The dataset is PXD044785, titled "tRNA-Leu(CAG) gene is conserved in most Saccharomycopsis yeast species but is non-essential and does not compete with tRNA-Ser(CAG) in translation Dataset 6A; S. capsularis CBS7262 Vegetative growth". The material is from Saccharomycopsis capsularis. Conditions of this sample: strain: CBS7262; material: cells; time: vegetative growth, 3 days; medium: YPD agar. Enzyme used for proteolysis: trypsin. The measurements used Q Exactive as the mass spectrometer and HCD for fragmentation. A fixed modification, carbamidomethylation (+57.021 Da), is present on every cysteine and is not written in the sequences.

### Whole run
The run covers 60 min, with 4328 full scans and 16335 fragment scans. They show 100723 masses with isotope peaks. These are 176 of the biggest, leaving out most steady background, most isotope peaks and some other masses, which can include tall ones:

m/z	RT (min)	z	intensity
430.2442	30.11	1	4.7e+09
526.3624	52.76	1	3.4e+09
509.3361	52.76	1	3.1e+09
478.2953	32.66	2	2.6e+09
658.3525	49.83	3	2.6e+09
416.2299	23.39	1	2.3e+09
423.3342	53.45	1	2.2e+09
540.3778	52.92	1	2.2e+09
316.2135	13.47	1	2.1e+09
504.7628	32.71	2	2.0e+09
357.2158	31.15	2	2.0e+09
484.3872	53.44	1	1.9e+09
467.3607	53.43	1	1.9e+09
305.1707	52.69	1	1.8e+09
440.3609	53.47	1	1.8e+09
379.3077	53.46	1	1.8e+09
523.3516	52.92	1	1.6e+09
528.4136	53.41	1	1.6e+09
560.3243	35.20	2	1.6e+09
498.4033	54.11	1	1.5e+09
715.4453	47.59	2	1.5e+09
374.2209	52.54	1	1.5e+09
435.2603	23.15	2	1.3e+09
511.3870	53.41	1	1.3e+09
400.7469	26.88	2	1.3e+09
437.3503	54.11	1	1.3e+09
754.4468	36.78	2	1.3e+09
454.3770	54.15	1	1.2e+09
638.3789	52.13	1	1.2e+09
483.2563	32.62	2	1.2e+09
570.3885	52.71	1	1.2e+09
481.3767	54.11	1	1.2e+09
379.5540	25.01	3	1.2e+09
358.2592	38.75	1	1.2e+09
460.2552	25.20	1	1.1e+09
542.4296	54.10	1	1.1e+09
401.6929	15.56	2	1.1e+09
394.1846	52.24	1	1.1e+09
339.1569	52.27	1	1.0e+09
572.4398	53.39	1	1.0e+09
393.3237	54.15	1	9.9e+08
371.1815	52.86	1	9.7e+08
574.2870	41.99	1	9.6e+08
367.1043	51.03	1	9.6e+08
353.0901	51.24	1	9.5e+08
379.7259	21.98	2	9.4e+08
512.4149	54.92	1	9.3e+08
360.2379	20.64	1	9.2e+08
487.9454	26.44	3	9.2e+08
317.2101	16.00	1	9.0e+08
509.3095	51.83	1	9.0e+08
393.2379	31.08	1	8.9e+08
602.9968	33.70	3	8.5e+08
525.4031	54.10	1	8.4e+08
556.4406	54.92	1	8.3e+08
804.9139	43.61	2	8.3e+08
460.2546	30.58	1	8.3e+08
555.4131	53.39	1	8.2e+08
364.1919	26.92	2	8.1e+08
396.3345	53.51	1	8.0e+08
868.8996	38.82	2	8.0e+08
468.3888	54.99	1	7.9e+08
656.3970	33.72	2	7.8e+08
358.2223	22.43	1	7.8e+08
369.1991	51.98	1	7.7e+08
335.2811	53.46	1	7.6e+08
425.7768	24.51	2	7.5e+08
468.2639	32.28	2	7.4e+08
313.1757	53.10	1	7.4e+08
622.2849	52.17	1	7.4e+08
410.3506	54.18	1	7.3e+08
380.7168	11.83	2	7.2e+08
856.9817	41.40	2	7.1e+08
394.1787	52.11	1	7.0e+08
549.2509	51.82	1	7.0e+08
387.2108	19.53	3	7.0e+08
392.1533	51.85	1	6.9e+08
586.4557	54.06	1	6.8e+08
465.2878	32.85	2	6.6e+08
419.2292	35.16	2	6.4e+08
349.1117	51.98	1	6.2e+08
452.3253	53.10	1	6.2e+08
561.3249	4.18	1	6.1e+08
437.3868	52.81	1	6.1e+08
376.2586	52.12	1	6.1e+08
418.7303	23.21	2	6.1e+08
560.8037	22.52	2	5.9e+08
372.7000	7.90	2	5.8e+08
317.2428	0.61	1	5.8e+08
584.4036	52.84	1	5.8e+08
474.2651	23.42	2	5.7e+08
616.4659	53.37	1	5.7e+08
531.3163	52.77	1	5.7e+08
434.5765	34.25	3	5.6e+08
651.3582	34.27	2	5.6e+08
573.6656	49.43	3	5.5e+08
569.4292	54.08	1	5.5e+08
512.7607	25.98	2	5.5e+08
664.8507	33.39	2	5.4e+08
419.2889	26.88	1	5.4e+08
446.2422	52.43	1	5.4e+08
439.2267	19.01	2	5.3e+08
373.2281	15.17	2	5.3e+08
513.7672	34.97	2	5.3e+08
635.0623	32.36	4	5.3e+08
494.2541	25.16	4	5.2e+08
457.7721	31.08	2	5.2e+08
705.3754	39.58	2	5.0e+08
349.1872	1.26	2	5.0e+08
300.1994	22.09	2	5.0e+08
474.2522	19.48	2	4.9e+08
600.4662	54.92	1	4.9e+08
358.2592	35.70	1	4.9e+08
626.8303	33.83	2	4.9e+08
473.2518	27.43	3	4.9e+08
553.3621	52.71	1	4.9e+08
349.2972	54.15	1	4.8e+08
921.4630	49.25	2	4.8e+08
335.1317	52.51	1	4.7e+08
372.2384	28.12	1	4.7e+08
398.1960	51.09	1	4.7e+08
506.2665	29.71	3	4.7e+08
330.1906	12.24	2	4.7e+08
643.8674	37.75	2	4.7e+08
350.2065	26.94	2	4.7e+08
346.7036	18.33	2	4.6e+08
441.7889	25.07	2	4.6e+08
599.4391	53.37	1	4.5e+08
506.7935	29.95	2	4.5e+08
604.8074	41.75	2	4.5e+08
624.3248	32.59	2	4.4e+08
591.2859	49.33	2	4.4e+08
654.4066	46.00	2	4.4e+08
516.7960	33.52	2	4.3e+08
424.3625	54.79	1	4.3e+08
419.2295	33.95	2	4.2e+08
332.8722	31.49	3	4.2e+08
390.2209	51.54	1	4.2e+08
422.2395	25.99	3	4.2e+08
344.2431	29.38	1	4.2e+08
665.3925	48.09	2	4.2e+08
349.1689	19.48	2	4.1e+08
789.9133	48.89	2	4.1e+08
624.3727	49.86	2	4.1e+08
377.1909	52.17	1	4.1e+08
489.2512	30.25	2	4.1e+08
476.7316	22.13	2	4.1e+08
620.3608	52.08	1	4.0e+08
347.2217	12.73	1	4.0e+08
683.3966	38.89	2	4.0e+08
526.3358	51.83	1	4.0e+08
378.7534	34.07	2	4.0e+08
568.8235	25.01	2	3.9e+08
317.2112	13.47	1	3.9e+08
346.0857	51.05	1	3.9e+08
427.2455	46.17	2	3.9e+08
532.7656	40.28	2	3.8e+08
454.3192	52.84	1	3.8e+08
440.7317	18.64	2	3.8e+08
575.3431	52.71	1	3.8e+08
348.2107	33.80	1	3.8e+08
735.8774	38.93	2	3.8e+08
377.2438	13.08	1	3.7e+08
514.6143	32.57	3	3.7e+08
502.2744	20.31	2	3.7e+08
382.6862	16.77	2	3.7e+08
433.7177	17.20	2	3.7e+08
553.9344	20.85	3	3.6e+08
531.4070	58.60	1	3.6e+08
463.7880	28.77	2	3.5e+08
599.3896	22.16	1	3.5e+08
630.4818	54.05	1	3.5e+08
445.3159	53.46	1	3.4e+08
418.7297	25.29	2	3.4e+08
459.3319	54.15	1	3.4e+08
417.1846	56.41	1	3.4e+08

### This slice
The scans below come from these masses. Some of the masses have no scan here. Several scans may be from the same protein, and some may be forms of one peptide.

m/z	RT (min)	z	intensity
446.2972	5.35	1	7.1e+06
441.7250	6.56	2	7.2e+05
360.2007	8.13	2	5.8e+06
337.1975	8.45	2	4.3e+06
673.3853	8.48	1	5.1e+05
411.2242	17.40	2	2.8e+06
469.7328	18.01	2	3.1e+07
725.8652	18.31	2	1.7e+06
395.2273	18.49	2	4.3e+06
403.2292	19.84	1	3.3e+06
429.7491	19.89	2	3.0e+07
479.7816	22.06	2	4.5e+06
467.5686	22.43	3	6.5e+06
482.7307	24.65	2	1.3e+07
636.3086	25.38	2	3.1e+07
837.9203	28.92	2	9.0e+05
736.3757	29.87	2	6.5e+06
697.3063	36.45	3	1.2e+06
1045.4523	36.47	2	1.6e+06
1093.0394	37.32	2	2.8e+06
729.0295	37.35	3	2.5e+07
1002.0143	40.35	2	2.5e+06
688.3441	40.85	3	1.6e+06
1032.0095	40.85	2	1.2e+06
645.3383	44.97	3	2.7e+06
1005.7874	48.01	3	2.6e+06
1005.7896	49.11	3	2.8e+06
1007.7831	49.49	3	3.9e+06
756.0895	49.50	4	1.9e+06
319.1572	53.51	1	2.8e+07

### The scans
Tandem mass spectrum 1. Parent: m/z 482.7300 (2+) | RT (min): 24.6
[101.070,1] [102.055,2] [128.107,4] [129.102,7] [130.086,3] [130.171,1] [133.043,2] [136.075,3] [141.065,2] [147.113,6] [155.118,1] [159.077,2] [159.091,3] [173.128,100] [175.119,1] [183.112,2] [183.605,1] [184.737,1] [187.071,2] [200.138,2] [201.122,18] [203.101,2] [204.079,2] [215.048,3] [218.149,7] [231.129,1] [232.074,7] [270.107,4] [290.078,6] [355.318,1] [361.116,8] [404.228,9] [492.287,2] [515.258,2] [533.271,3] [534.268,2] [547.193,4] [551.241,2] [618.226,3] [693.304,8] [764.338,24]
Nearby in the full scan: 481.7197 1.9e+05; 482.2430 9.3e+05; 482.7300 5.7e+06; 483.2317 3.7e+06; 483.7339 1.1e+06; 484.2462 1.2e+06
Explained peaks: 147.113 y1 +K, 218.149 y2 +A, 404.228 y3 +W, 533.271 y4 +E, 693.304 y5 +C, 764.338 y6 +A, 201.122 b2 +SL, 129.102 y1-H2O, 130.086 y1-NH3, 200.138 y2-H2O, 515.258 y4-H2O, 183.112 b2-H2O, 173.128 a2, 204.079 int. AC-CO, 232.074 int. AC, 290.078 int. CE, 361.116 int. ACE, 547.193 int. ACEW, 102.055 E immonium, 133.043 C(cam) immonium, 159.091 W immonium
Matches:
  SLACEWAK 0.99

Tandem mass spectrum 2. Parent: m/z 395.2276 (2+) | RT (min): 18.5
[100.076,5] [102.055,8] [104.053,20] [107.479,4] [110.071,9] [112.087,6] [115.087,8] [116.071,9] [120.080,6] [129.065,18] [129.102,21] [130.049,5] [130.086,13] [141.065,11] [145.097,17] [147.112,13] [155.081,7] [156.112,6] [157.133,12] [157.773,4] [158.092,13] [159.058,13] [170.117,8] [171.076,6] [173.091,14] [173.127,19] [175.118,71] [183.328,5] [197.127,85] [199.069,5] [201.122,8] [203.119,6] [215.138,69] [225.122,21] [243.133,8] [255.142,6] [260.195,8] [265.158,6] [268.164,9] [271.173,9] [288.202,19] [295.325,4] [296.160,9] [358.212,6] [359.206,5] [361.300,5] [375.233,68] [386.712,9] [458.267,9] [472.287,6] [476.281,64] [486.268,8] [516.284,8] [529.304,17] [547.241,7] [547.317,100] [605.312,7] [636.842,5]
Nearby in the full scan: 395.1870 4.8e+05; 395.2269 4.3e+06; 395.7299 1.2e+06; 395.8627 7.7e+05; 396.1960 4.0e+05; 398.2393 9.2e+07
Explained peaks: 175.118 y1 +R, 288.202 y2 +I, 375.233 y3 +S, 476.281 y4 +T, 547.317 y5 +A, 243.133 b2 +EL, 158.092 y1-NH3, 271.173 y2-NH3, 458.267 y4-H2O, 529.304 y5-H2O, 265.158 y5-H2O^2+, 225.122 b2-H2O, 296.160 b3-H2O, 102.055 a1, 215.138 a2, 386.712 precursor-NH3^2+, 145.097 int. AT-CO, 155.081 int. AT-H2O, 173.091 int. AT, 173.127 int. SI-CO, 201.122 int. SI, 112.087 R-NH3 immonium
Matches:
  ELATSIR 0.90

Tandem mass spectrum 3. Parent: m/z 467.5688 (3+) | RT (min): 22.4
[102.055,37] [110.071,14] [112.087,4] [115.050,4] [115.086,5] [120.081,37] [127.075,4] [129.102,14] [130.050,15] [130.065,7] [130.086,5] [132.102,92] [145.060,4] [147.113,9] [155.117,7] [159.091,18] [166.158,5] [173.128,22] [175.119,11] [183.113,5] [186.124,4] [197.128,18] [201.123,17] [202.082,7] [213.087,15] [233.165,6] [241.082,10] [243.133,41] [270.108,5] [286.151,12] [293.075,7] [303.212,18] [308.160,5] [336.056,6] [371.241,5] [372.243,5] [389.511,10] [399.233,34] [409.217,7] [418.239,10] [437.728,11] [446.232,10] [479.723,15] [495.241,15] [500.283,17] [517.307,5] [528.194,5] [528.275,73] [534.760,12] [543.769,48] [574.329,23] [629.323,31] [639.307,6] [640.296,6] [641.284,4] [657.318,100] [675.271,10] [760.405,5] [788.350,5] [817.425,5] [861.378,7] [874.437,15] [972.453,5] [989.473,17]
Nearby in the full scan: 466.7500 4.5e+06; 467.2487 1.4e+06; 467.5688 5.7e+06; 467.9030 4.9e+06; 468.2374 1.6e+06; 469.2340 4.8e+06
Explained peaks: 147.113 y1 +K, 303.212 y2 +R, 418.239 y3 +D, 517.307 y4 +V, 574.329 y5 +G, 760.405 y6 +W, 817.425 y7 +G, 409.217 y7^2+, 874.437 y8 +G, 437.728 y8^2+, 989.473 y9 +N(deam), 495.241 y9^2+, 543.769 y10^2+ +P, 201.123 b2 +LS, 641.284 b7, 129.102 y1-H2O, 130.086 y1-NH3, 500.283 y4-NH3, 972.453 y9-NH3, 534.760 y10-H2O^2+, 183.113 b2-H2O, 173.128 a2, 270.108 int. PN(deam)G, 112.087 R-NH3 immonium, 159.091 W immonium
Matches:
  LSNPN(deam)GGWGVDRK 0.99

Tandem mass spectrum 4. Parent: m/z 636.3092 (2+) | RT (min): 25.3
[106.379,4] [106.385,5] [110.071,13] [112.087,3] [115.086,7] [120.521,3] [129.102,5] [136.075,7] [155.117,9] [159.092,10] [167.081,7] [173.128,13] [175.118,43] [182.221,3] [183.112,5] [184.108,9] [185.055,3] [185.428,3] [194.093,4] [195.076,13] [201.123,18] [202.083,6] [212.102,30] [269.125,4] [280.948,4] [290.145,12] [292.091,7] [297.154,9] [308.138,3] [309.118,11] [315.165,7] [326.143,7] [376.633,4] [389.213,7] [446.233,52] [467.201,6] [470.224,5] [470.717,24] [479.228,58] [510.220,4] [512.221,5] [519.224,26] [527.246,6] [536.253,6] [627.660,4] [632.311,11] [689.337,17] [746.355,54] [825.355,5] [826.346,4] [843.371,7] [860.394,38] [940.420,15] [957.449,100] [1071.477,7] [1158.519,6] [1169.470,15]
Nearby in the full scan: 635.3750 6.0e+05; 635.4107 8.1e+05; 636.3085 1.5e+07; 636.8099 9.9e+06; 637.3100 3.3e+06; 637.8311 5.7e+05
Relative to scan 3, this peptide measures about 129.08 Da lighter. Shared peaks include scan 3's b2. Shifted by that mass, divided by the ion's charge: that scan's y9 to 860.394 (y8 here), y10^2+ to 479.228 (y9^2+ here).
Explained peaks: 175.118 y1 +R, 290.145 y2 +D, 389.213 y3 +V, 446.233 y4 +G, 632.311 y5 +W, 689.337 y6 +G, 746.355 y7 +G, 860.394 y8 +N, 957.449 y9 +P, 479.228 y9^2+, 536.253 y10^2+ +N, 1158.519 y11 +S, 201.123 b2 +LS, 315.165 b3 +N, 843.371 y8-NH3, 940.420 y9-NH3, 470.224 y9-H2O^2+, 470.717 y9-NH3^2+, 527.246 y10-H2O^2+, 183.112 b2-H2O, 297.154 b3-H2O, 173.128 a2, 184.108 int. NP-CO, 202.083 int. SN, 212.102 int. NP, 269.125 int. PNG, 326.143 int. NPN, 512.221 int. PNGGW, 112.087 R-NH3 immonium, 159.092 W immonium
Matches:
  LSNPNGGWGVDR 0.99

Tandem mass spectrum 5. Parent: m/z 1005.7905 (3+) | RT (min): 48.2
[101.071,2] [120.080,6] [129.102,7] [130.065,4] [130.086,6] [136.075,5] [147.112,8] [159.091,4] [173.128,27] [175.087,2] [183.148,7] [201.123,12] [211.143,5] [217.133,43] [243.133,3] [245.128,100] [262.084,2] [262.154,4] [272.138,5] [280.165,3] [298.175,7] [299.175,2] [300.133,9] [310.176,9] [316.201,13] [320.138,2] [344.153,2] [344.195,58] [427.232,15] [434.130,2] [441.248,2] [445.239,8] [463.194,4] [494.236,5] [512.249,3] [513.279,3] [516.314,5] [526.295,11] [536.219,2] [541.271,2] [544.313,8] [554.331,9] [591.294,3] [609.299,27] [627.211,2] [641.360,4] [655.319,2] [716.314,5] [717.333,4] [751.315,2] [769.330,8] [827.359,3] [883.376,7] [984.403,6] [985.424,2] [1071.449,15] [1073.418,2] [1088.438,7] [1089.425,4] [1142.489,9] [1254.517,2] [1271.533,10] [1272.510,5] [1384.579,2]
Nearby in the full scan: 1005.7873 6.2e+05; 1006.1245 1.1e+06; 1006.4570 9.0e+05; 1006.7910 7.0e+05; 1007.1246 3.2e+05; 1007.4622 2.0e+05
Explained peaks: 147.112 y1 +K, 310.176 y2 +Y, 512.249 y3 +W(ox), 609.299 y4 +P, 769.330 y5 +C, 883.376 y6 +N, 1071.449 y8 +ST, 1142.489 y9 +A, 1271.533 y10 +E, 201.123 b2 +TV, 298.175 b3 +P, 445.239 b4 +F, 544.313 b5 +V, 641.360 b6 +P, 129.102 y1-H2O, 130.086 y1-NH3, 494.236 y3-H2O, 591.294 y4-H2O, 1254.517 y10-NH3, 280.165 b3-H2O, 427.232 b4-H2O, 526.295 b5-H2O, 173.128 a2, 516.314 a5, 344.195 int. VPF, 434.130 int. GDNM(ox), 441.248 int. PFVP, 463.194 int. PW(ox)Y, 541.271 int. PISGW, 554.331 int. PFVPI, 655.319 int. PISGWN, 120.080 F immonium, 136.075 Y immonium, 159.091 W immonium
Matches:
  TVPFVPISGWNGDNM(ox)IEASTNCPW(ox)YK 0.60
  TVPFVPISGW(ox)NGDNMIEASTNCPW(ox)YK 0.05
These differ only in where the modification sits.

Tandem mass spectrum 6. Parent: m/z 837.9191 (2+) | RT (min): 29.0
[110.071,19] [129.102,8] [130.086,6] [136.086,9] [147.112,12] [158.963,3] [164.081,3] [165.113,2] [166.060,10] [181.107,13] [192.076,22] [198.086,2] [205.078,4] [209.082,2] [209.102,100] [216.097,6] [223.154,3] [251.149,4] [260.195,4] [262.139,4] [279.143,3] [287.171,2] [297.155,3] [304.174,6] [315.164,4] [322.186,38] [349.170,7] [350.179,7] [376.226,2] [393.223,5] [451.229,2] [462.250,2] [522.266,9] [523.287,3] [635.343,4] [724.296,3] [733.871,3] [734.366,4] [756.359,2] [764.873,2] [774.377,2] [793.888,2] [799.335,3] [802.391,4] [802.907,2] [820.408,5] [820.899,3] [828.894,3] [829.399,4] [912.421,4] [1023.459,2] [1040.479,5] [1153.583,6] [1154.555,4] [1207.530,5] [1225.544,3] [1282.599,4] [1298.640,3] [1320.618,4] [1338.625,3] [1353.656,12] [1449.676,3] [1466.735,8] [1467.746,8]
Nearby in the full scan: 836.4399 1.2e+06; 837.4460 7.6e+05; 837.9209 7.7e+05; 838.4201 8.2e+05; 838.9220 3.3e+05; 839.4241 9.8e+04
Explained peaks: 147.112 y1 +K, 799.335 y8, 912.421 y9 +L, 1040.479 y10 +Q, 1153.583 y11 +I, 1282.599 y12 +E, 1353.656 y13 +A, 1466.735 y14 +L, 733.871 y14^2+, 802.391 y15^2+ +H, 209.102 b2 +AH, 322.186 b3 +L, 393.223 b4 +A, 522.266 b5 +E, 635.343 b6 +I, 764.873 b15^2+, 129.102 y1-H2O, 130.086 y1-NH3, 1023.459 y10-NH3, 1449.676 y14-NH3, 793.888 y15-NH3^2+, 304.174 b3-H2O, 756.359 b15-NH3^2+, 181.107 a2, 828.894 precursor-H2O^2+, 829.399 precursor-NH3^2+, 223.154 int. HL-CO, 251.149 int. HL, 315.164 int. GGSI, 451.229 int. HLAE, 110.071 H immonium, 734.366 y14^2+ 13C, 1467.746 y14 13C
Matches:
  AHLAEIQLNGGSIADK with a potassium ion in place of a proton (+37.956 Da); the site is not settled 0.90

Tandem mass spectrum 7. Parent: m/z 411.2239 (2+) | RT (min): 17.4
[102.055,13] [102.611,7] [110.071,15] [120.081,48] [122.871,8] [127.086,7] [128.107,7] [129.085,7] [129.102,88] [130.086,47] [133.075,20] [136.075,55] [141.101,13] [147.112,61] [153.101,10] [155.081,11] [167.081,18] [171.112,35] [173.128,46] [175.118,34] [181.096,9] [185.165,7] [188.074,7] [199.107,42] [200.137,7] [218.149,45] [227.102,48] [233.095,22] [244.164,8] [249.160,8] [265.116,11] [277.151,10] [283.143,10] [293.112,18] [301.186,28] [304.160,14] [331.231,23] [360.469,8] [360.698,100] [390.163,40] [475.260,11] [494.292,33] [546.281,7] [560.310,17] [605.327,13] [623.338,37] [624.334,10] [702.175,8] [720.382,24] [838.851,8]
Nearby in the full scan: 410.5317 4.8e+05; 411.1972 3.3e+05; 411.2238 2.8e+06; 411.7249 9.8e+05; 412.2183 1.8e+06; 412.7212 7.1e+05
Explained peaks: 147.112 y1 +K, 218.149 y2 +A, 331.231 y3 +L, 494.292 y4 +Y, 623.338 y5 +E, 720.382 y6 +P, 360.698 y6^2+, 199.107 b2 +TP, 129.102 y1-H2O, 130.086 y1-NH3, 200.137 y2-H2O, 605.327 y5-H2O, 181.096 b2-H2O, 171.112 a2, 227.102 int. PE, 249.160 int. YL-CO, 265.116 int. EY-CO, 277.151 int. YL, 293.112 int. EY, 390.163 int. PEY, 102.055 E immonium, 136.075 Y immonium
Matches:
  TPEYLAK 0.99

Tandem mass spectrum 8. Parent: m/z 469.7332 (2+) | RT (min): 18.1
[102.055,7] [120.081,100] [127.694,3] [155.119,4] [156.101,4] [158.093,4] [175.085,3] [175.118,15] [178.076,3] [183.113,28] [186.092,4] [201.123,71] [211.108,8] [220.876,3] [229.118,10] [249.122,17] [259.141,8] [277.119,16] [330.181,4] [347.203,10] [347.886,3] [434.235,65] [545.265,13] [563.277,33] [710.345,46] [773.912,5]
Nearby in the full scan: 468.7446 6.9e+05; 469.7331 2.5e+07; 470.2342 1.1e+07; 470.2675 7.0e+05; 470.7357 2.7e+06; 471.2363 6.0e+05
Explained peaks: 175.118 y1 +R, 347.203 y3 +AT, 434.235 y4 +S, 563.277 y5 +E, 710.345 y6 +F, 229.118 b2 +EV, 158.093 y1-NH3, 259.141 y2-NH3, 545.265 y5-H2O, 211.108 b2-H2O, 102.055 a1, 201.123 a2, 249.122 int. FE-CO, 277.119 int. FE, 120.081 F immonium
Matches:
  EVFESATR 0.90

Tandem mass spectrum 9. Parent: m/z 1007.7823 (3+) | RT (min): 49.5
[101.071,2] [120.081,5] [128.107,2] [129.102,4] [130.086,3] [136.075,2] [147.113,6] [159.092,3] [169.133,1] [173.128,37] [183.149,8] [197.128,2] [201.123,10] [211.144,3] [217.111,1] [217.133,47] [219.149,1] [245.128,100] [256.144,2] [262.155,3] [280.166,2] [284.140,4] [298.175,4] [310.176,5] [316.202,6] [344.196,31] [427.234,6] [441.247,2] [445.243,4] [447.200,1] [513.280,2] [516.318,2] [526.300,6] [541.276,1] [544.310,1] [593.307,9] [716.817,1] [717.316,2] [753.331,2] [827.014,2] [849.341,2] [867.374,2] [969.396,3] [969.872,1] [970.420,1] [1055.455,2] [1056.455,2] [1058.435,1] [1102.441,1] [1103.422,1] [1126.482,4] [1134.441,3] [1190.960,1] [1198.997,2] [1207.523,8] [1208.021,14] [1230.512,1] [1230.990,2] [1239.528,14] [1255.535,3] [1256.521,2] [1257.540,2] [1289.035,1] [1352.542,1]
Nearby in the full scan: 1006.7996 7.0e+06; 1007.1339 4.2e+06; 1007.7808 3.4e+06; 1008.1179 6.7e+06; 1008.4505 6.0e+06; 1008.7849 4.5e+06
Explained peaks: 147.113 y1 +K, 310.176 y2 +Y, 593.307 y4 +PW, 753.331 y5 +C, 867.374 y6 +N, 1055.455 y8 +ST, 1126.482 y9 +A, 1255.535 y10 +E, 1134.441 y19^2+, 1239.528 y21^2+ +PI, 1289.035 y22^2+ +V, 201.123 b2 +TV, 298.175 b3 +P, 445.243 b4 +F, 544.310 b5 +V, 129.102 y1-H2O, 130.086 y1-NH3, 1230.512 y21-H2O^2+, 1230.990 y21-NH3^2+, 280.166 b3-H2O, 427.234 b4-H2O, 526.300 b5-H2O, 173.128 a2, 516.318 a5, 344.196 int. VPF, 441.247 int. PFVP, 447.200 int. PWY, 541.276 int. PISGW, 120.081 F immonium, 136.075 Y immonium, 159.092 W immonium, 1056.455 y8 13C
Matches:
  TVPFVPISGWNGDNMIEASTNCPWYK and a potassium ion in place of a proton (+37.956 Da), position not fixed by the fragments 0.90

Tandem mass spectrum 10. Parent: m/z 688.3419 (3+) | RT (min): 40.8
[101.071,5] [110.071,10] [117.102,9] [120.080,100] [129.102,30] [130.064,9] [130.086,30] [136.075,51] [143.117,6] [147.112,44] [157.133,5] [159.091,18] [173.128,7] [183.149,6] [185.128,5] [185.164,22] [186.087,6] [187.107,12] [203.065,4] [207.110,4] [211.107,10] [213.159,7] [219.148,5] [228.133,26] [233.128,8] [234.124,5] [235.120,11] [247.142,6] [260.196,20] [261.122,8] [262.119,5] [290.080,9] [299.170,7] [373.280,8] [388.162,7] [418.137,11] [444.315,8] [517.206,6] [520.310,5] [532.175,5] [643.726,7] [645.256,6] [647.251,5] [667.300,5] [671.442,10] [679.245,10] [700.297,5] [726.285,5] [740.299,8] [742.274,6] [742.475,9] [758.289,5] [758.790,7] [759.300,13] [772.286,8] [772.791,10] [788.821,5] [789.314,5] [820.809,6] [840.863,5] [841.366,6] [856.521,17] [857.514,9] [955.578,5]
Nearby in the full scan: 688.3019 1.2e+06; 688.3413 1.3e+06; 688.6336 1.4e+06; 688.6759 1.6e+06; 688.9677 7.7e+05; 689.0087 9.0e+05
Explained peaks: 147.112 y1 +K, 260.196 y2 +L, 373.280 y3 +L, 444.315 y4 +A, 671.442 y6 +NL, 742.475 y7 +A, 856.521 y8 +N, 228.133 b2 +VQ, 388.162 b3 +C, 517.206 b4 +E, 645.256 b5 +Q, 759.300 b6 +N, 129.102 y1-H2O, 130.086 y1-NH3, 211.107 b2-NH3, 742.274 b6-NH3, 157.133 int. LA-CO, 185.128 int. LA, 186.087 int. NA, 203.065 int. SD, 234.124 int. NF-CO, 262.119 int. NF, 290.080 int. CE, 299.170 int. ANL, 418.137 int. QCE, 532.175 int. CEQN, 101.071 Q immonium, 120.080 F immonium
Matches:
  VQCEQNFSDVNANLALLK 0.99

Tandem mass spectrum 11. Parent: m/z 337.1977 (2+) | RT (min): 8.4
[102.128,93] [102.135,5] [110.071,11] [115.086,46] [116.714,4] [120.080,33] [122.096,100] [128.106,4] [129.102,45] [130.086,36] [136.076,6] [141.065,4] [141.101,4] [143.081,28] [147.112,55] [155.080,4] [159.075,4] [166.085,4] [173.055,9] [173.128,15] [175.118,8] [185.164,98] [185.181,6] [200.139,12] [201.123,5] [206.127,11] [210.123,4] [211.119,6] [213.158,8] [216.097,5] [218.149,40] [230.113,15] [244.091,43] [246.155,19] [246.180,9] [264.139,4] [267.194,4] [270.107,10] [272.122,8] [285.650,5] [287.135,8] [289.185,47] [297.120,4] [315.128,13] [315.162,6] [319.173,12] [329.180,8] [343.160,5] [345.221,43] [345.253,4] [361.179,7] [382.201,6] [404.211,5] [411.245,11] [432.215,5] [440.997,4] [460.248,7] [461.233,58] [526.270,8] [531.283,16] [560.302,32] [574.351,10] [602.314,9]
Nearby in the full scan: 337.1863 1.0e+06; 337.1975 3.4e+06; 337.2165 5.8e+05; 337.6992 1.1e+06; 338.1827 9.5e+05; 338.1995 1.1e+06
Explained peaks: 147.112 y1 +K, 218.149 y2 +A, 289.185 y3 +A, 404.211 y4 +D, 461.233 y5 +G, 560.302 y6 +V, 213.158 b2 +LV, 129.102 y1-H2O, 130.086 y1-NH3, 200.139 y2-H2O, 201.123 y2-NH3, 185.164 a2, 244.091 int. GDA, 272.122 int. VGD, 315.128 int. GDAA, 343.160 int. VGDA
Matches:
  LVGDAAK 0.99

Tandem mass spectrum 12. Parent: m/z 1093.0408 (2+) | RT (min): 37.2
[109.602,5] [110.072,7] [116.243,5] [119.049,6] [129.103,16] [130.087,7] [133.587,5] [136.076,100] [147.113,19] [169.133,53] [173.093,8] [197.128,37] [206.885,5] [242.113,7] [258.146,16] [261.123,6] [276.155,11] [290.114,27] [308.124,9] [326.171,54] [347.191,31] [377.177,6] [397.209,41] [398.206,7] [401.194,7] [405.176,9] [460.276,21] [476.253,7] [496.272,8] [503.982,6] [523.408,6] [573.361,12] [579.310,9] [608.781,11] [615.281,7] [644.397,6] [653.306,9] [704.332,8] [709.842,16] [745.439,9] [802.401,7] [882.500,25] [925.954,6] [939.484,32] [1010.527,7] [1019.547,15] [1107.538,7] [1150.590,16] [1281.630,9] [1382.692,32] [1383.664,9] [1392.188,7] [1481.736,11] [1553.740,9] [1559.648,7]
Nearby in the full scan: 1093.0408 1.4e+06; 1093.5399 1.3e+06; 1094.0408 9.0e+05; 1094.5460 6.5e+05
Explained peaks: 147.113 y1 +K, 276.155 y2 +E, 347.191 y3 +A, 460.276 y4 +L, 573.361 y5 +L, 644.397 y6 +A, 745.439 y7 +T, 882.500 y8 +H, 1019.547 y9 +H, 1150.590 y10 +M, 1281.630 y11 +M, 1382.692 y12 +T, 1481.736 y13 +V, 704.332 b6, 129.103 y1-H2O, 130.087 y1-NH3, 258.146 y2-H2O, 615.281 b5-H2O, 173.093 int. TA, 110.072 H immonium, 136.076 Y immonium
Matches:
  NYP(ox)IEAVTMMHHTALLAEK 0.99

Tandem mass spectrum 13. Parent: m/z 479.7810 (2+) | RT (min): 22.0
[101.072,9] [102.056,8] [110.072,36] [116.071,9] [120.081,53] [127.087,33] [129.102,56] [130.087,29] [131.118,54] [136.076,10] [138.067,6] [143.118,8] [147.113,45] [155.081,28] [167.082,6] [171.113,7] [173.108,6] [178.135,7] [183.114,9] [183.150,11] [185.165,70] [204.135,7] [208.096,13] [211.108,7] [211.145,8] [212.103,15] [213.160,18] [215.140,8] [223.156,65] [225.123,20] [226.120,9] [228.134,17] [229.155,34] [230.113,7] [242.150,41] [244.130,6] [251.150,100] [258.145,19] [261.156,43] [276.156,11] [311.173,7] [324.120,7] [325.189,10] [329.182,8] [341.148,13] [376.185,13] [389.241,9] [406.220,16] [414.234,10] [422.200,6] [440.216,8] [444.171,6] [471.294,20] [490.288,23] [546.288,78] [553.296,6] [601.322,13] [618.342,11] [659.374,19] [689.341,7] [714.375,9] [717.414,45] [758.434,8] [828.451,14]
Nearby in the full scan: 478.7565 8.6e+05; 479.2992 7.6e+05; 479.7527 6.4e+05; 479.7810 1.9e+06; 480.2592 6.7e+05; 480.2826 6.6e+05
Explained peaks: 147.113 y1 +K, 276.156 y2 +E, 389.241 y3 +L, 490.288 y4 +T, 618.342 y5 +Q, 717.414 y6 +V, 242.150 b2 +LQ, 129.102 y1-H2O, 130.087 y1-NH3, 258.145 y2-H2O, 601.322 y5-NH3, 828.451 y7-NH3, 414.234 y7-H2O^2+, 225.123 b2-NH3, 553.296 b5-NH3, 311.173 int. VQT-H2O, 329.182 int. VQT, 101.072 Q immonium, 102.056 E immonium
Matches:
  LQVQTLEK 0.99

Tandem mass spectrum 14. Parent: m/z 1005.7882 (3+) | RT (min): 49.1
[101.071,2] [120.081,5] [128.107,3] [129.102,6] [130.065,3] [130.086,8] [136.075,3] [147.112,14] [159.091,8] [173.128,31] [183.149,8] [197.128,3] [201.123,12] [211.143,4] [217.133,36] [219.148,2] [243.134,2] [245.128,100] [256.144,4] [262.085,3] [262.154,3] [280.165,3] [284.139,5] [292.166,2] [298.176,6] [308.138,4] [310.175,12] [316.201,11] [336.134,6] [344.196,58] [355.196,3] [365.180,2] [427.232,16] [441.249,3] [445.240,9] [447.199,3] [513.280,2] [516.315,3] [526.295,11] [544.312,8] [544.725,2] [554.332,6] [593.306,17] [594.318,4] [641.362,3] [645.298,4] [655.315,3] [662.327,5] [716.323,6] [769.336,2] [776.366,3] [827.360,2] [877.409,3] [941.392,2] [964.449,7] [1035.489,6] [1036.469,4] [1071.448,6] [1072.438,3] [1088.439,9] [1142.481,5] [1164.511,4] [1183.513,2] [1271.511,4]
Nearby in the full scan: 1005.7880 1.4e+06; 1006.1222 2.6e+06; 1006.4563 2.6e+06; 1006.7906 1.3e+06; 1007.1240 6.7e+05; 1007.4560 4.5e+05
Explained peaks: none made
Matches: none found

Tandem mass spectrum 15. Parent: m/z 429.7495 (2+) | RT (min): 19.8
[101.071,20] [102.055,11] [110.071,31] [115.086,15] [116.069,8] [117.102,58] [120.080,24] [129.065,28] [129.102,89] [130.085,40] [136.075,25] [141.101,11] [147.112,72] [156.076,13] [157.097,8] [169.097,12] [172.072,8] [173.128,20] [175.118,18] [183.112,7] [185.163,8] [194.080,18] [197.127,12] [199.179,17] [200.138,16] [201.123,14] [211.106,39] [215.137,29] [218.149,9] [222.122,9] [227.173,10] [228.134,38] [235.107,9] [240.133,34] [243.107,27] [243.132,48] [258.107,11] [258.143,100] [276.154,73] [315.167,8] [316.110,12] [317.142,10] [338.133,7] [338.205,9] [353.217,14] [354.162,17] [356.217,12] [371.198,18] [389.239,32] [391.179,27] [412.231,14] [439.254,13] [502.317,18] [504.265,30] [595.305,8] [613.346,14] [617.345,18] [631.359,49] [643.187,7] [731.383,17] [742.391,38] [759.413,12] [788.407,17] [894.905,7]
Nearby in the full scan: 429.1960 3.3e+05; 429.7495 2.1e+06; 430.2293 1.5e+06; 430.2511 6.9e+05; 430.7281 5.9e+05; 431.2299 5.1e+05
Explained peaks: 147.112 y1 +K, 276.154 y2 +E, 389.239 y3 +L, 502.317 y4 +L, 631.359 y5 +E, 759.413 y6 +Q, 228.134 b2 +VQ, 129.102 y1-H2O, 130.085 y1-NH3, 258.143 y2-H2O, 613.346 y5-H2O, 742.391 y6-NH3, 211.106 b2-NH3, 200.138 a2, 338.205 int. ELL-H2O, 356.217 int. ELL, 101.071 Q immonium, 102.055 E immonium
Matches:
  VQELLEK 0.55
  VQELIEK 0.40
Mass alone cannot separate the I and L versions.

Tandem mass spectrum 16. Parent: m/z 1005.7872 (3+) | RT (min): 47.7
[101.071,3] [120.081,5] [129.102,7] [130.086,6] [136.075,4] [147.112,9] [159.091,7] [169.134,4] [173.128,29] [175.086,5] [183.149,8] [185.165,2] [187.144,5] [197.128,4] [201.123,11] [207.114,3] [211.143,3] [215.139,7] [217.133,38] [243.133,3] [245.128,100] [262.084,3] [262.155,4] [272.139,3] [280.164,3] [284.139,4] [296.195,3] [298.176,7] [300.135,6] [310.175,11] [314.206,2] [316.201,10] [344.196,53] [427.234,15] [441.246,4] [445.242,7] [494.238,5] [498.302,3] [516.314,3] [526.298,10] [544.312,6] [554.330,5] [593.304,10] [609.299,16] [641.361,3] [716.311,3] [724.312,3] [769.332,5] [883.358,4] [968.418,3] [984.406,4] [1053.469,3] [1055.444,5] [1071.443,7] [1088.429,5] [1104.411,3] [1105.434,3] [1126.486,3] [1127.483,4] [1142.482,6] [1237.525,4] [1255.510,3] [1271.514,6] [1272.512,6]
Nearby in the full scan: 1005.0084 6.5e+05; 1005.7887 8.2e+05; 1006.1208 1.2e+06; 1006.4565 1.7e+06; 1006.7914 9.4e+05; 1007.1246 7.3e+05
Explained peaks: 147.112 y1 +K, 310.175 y2 +Y, 609.299 y4 +PW(ox), 769.332 y5 +C, 883.358 y6 +N, 984.406 y7 +T, 1071.443 y8 +S, 1142.482 y9 +A, 1271.514 y10 +E, 201.123 b2 +TV, 298.176 b3 +P, 445.242 b4 +F, 544.312 b5 +V, 641.361 b6 +P, 129.102 y1-H2O, 130.086 y1-NH3, 494.238 y3-H2O, 280.164 b3-H2O, 427.234 b4-H2O, 526.298 b5-H2O, 173.128 a2, 516.314 a5, 344.196 int. VPF, 441.246 int. PFVP, 554.330 int. PFVPI, 120.081 F immonium, 136.075 Y immonium, 159.091 W immonium, 1272.512 y10 13C
Matches:
  TVPFVPISGWNGDNM(ox)IEASTNCPW(ox)YK 0.35
  TVPFVPISGWNGDNM(ox)IEASTNCP(ox)WYK 0.30
These differ only in where the modification sits.

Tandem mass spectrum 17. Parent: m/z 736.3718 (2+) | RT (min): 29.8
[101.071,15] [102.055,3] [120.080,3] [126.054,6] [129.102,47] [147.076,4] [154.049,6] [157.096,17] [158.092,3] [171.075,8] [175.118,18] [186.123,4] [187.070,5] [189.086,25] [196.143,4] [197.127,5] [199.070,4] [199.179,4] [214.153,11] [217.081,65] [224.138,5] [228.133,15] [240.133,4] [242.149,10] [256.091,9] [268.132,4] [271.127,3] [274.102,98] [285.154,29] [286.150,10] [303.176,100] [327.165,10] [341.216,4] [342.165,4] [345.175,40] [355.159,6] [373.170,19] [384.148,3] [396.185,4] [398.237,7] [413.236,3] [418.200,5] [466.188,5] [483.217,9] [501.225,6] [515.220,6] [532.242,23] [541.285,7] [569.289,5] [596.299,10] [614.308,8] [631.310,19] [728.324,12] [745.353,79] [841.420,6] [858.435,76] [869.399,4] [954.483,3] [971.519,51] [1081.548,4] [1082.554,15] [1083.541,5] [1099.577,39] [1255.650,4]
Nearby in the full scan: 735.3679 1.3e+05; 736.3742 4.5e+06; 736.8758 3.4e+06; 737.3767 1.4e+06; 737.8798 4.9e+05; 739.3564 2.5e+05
Explained peaks: 175.118 y1 +R, 614.308 y12^2+, 373.170 b3 +KDE, 501.225 b5 +AG, 1081.548 b11, 158.092 y1-NH3, 355.159 b3-H2O, 483.217 b5-H2O, 596.299 b12-H2O^2+, 345.175 a3, 101.071 Q immonium, 102.055 E immonium, 1082.554 b11 13C
Matches:
  KDEAGVGQQPAQSR with an M+1 precursor 0.35
  STNSFKKFDNQR 0.10
The evidence is split between these peptides.

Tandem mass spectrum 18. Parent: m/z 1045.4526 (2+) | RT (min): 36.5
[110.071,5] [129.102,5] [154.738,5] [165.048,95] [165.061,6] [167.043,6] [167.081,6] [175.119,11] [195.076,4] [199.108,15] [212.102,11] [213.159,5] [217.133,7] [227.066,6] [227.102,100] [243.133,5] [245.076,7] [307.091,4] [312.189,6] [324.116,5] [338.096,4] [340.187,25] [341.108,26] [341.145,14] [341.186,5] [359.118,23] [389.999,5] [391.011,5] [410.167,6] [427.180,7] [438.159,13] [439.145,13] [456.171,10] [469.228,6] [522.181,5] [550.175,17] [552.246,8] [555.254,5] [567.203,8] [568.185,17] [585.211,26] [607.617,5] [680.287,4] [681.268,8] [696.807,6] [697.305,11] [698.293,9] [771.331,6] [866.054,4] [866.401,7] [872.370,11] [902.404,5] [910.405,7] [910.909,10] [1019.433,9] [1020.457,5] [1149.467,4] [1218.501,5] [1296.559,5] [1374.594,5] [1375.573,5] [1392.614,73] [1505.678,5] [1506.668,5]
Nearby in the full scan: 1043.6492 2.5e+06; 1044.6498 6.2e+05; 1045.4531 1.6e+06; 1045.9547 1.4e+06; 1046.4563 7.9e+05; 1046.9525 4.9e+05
Explained peaks: 175.119 y1 +R, 872.370 y7, 1019.433 y8 +F, 1392.614 y11 +PFE, 696.807 y11^2+, 1505.678 y12 +I, 866.401 y14^2+ +PE, 245.076 b2 +ED, 359.118 b3 +N, 456.171 b4 +P, 585.211 b5 +E, 698.293 b6 +I, 1374.594 y11-H2O, 1375.573 y11-NH3, 227.066 b2-H2O, 341.108 b3-H2O, 438.159 b4-H2O, 439.145 b4-NH3, 567.203 b5-H2O, 568.185 b5-NH3, 680.287 b6-H2O, 681.268 b6-NH3, 324.116 int. TAE(na), 340.187 int. PEI, 341.145 int. NPE, 697.305 y11^2+ 13C, 1506.668 y12 13C
Matches:
  EDNPEIPFEFTAENMER + a sodium ion in place of a proton (+21.982 Da) (site open) 0.90

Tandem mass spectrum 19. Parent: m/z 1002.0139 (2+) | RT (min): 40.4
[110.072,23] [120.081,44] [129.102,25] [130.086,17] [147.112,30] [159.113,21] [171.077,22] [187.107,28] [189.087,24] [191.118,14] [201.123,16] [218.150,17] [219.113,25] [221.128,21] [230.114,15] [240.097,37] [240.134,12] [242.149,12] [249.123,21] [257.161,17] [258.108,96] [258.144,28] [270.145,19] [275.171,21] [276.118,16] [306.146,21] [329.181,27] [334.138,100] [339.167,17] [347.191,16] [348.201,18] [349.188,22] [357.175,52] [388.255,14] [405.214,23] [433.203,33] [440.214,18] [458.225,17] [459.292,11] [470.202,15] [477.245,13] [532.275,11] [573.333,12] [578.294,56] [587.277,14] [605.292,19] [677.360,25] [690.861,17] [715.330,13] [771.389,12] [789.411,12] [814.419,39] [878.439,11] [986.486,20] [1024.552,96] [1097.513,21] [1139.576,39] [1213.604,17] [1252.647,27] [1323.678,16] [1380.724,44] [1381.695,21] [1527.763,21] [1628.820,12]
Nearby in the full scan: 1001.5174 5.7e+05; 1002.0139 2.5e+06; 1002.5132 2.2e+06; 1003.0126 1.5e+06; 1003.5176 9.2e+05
Explained peaks: none made
Matches: none found

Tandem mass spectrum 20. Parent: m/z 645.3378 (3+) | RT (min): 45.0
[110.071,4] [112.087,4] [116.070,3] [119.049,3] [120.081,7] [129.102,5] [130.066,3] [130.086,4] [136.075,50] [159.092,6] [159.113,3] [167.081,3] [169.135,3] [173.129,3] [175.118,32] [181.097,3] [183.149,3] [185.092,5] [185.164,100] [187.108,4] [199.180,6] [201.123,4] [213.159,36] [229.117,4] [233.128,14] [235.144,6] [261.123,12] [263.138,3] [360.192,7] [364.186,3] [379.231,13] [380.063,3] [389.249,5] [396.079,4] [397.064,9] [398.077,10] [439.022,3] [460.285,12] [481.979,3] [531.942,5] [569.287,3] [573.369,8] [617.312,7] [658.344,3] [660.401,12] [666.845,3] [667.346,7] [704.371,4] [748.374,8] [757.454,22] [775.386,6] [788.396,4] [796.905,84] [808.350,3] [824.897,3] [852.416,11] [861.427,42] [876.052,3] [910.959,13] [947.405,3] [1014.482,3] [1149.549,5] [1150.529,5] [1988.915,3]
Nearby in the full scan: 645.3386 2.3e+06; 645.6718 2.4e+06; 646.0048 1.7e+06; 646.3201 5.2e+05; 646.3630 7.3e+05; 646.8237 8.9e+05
Explained peaks: none made
Matches: unassigned

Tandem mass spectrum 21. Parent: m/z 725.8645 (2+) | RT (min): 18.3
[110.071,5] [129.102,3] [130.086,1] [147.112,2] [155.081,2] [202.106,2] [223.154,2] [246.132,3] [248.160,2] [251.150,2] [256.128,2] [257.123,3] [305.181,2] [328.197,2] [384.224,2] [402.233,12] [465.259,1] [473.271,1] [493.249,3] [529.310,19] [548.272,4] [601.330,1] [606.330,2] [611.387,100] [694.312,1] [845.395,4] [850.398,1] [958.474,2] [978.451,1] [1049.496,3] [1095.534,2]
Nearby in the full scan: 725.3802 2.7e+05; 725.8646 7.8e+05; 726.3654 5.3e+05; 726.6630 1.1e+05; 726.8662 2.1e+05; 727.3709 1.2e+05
Explained peaks: 147.112 y1 +K, 248.160 y2 +T, 305.181 y3 +G, 402.233 y4 +P, 473.271 y5 +A, 601.330 y6 +Q, 845.395 y8 +ED, 958.474 y9 +I, 1095.534 y10 +H, 548.272 y10^2+, 257.123 b4, 493.249 b6 +VH, 606.330 b7 +I, 850.398 b9 +ED, 978.451 b10 +Q, 1049.496 b11 +A, 129.102 y1-H2O, 130.086 y1-NH3, 384.224 y4-H2O, 256.128 int. PGT, 110.071 H immonium
Matches:
  GAAGVHIEDQAPGTK 0.99

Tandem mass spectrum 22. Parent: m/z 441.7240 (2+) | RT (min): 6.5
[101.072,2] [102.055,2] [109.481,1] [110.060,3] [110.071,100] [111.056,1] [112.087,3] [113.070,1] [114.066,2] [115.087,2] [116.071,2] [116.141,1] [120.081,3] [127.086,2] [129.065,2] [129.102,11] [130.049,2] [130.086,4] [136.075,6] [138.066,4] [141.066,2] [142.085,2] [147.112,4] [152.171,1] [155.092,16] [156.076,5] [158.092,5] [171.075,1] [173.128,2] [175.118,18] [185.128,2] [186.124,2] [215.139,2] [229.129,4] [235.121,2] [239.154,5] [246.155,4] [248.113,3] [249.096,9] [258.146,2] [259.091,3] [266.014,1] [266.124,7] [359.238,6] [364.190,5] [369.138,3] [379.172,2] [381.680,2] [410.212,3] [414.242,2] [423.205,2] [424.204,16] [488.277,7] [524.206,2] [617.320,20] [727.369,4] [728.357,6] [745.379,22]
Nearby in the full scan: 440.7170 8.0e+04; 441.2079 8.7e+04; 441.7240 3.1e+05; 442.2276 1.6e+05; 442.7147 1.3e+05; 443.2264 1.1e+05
Explained peaks: 175.118 y1 +R, 246.155 y2 +A, 359.238 y3 +I, 488.277 y4 +E, 617.320 y5 +E, 745.379 y6 +Q, 266.124 b2 +HQ, 524.206 b4 +EE, 158.092 y1-NH3, 229.129 y2-NH3, 727.369 y6-H2O, 728.357 y6-NH3, 364.190 y6-H2O^2+, 248.113 b2-H2O, 249.096 b2-NH3, 185.128 int. IA, 259.091 int. EE, 101.072 Q immonium, 102.055 E immonium, 110.071 H immonium, 112.087 R-NH3 immonium
Matches:
  HQEEIAR 0.99

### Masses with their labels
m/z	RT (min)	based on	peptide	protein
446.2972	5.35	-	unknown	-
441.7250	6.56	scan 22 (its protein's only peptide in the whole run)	HQEEIAR	Meiotic recombination directing protein (A0AAV5QJ79) (rests on one peptide)
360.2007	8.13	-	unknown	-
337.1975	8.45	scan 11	LVGDAAK	Endoplasmic reticulum chaperone BIP (A0AAV5QRU0)
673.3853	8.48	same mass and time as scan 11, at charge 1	LVGDAAK	Endoplasmic reticulum chaperone BIP (A0AAV5QRU0)
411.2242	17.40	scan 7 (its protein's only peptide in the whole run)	TPEYLAK	Cullin (A0AAV5QLF8) (rests on one peptide)
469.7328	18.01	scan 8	EVFESATR	GTP-binding protein RHO1 (A0AAV5QPD0)
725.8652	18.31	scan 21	GAAGVHIEDQAPGTK	Isocitrate lyase (A0AAV5QE71)
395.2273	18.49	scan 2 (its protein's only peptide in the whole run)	ELATSIR	Proteasome subunit beta (A0AAV5QN33) (rests on one peptide)
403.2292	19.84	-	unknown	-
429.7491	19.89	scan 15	VQELLEK (I or L uncertain)	Endoplasmic reticulum chaperone BIP (A0AAV5QRU0)
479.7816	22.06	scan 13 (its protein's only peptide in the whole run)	LQVQTLEK	3-isopropylmalate dehydratase (A0AAV5QEZ8) (rests on one peptide)
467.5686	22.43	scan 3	LSNPN(deam)GGWGVDRK	Ribosomal 60S subunit protein L7A (A0AAV5QD89)
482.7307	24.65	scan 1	SLACEWAK	D-arabinitol 2-dehydrogenase [ribulose-forming] (A0AAV5QMT1)
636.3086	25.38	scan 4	LSNPNGGWGVDR	Ribosomal 60S subunit protein L7A (A0AAV5QD89)
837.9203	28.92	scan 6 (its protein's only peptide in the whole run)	AHLAEIQLNGGSIADK, carrying a potassium ion in place of a proton (+37.956 Da) at an undetermined site	Large ribosomal subunit protein uL3 (A0AAV5QS49) (rests on one peptide)
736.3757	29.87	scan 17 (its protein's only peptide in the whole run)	KDEAGVGQQPAQSR with an M+1 precursor (only a guess)	Chromatin-remodeling ATPase INO80 (A0AAV5QIG5), if the peptide is right (rests on one peptide)
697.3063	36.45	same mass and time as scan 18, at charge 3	EDNPEIPFEFTAENMER and a sodium ion in place of a proton (+21.982 Da), position not fixed by the fragments	Uncharacterized protein (A0AAV5QQE0)
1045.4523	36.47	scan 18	EDNPEIPFEFTAENMER with a sodium ion in place of a proton (+21.982 Da) (unlocalised)	Uncharacterized protein (A0AAV5QQE0)
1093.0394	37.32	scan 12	NYP(ox)IEAVTMMHHTALLAEK	Pyruvate kinase (A0AAV5QDD5)
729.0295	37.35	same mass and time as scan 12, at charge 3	NYP(ox)IEAVTMMHHTALLAEK	Pyruvate kinase (A0AAV5QDD5)
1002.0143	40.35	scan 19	unknown	-
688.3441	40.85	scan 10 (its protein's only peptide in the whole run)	VQCEQNFSDVNANLALLK	PCI domain-containing protein (A0AAV5QEC5) (rests on one peptide)
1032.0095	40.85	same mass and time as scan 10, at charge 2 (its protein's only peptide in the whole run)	VQCEQNFSDVNANLALLK	PCI domain-containing protein (A0AAV5QEC5) (rests on one peptide)
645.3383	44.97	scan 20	unknown	-
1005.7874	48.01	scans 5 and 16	TVPFVPISGWNGDNM(ox)IEASTNCPW(ox)YK (uncertain)	Elongation factor 1-alpha (A0AAV5QFD5), if the peptide is right
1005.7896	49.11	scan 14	unknown	-
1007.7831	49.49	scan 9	TVPFVPISGWNGDNMIEASTNCPWYK with a potassium ion in place of a proton (+37.956 Da); the site is not settled	Elongation factor 1-alpha (A0AAV5QFD5)
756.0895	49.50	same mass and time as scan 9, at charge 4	TVPFVPISGWNGDNMIEASTNCPWYK and a potassium ion in place of a proton (+37.956 Da), position not fixed by the fragments	Elongation factor 1-alpha (A0AAV5QFD5)
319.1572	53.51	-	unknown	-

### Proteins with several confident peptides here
- Scans 3 and 4: 2 peptides of Ribosomal 60S subunit protein L7A (DASC09_000330, A0AAV5QD89, Saccharomycopsis crataegensis). These scans cover residues 217-229 of its 254 residues.
- Scans 11 and 15: 2 peptides of Endoplasmic reticulum chaperone BIP (DASC09_044940, A0AAV5QRU0, Saccharomycopsis crataegensis). These scans cover residues 91-97 and 385-391 of its 675 residues.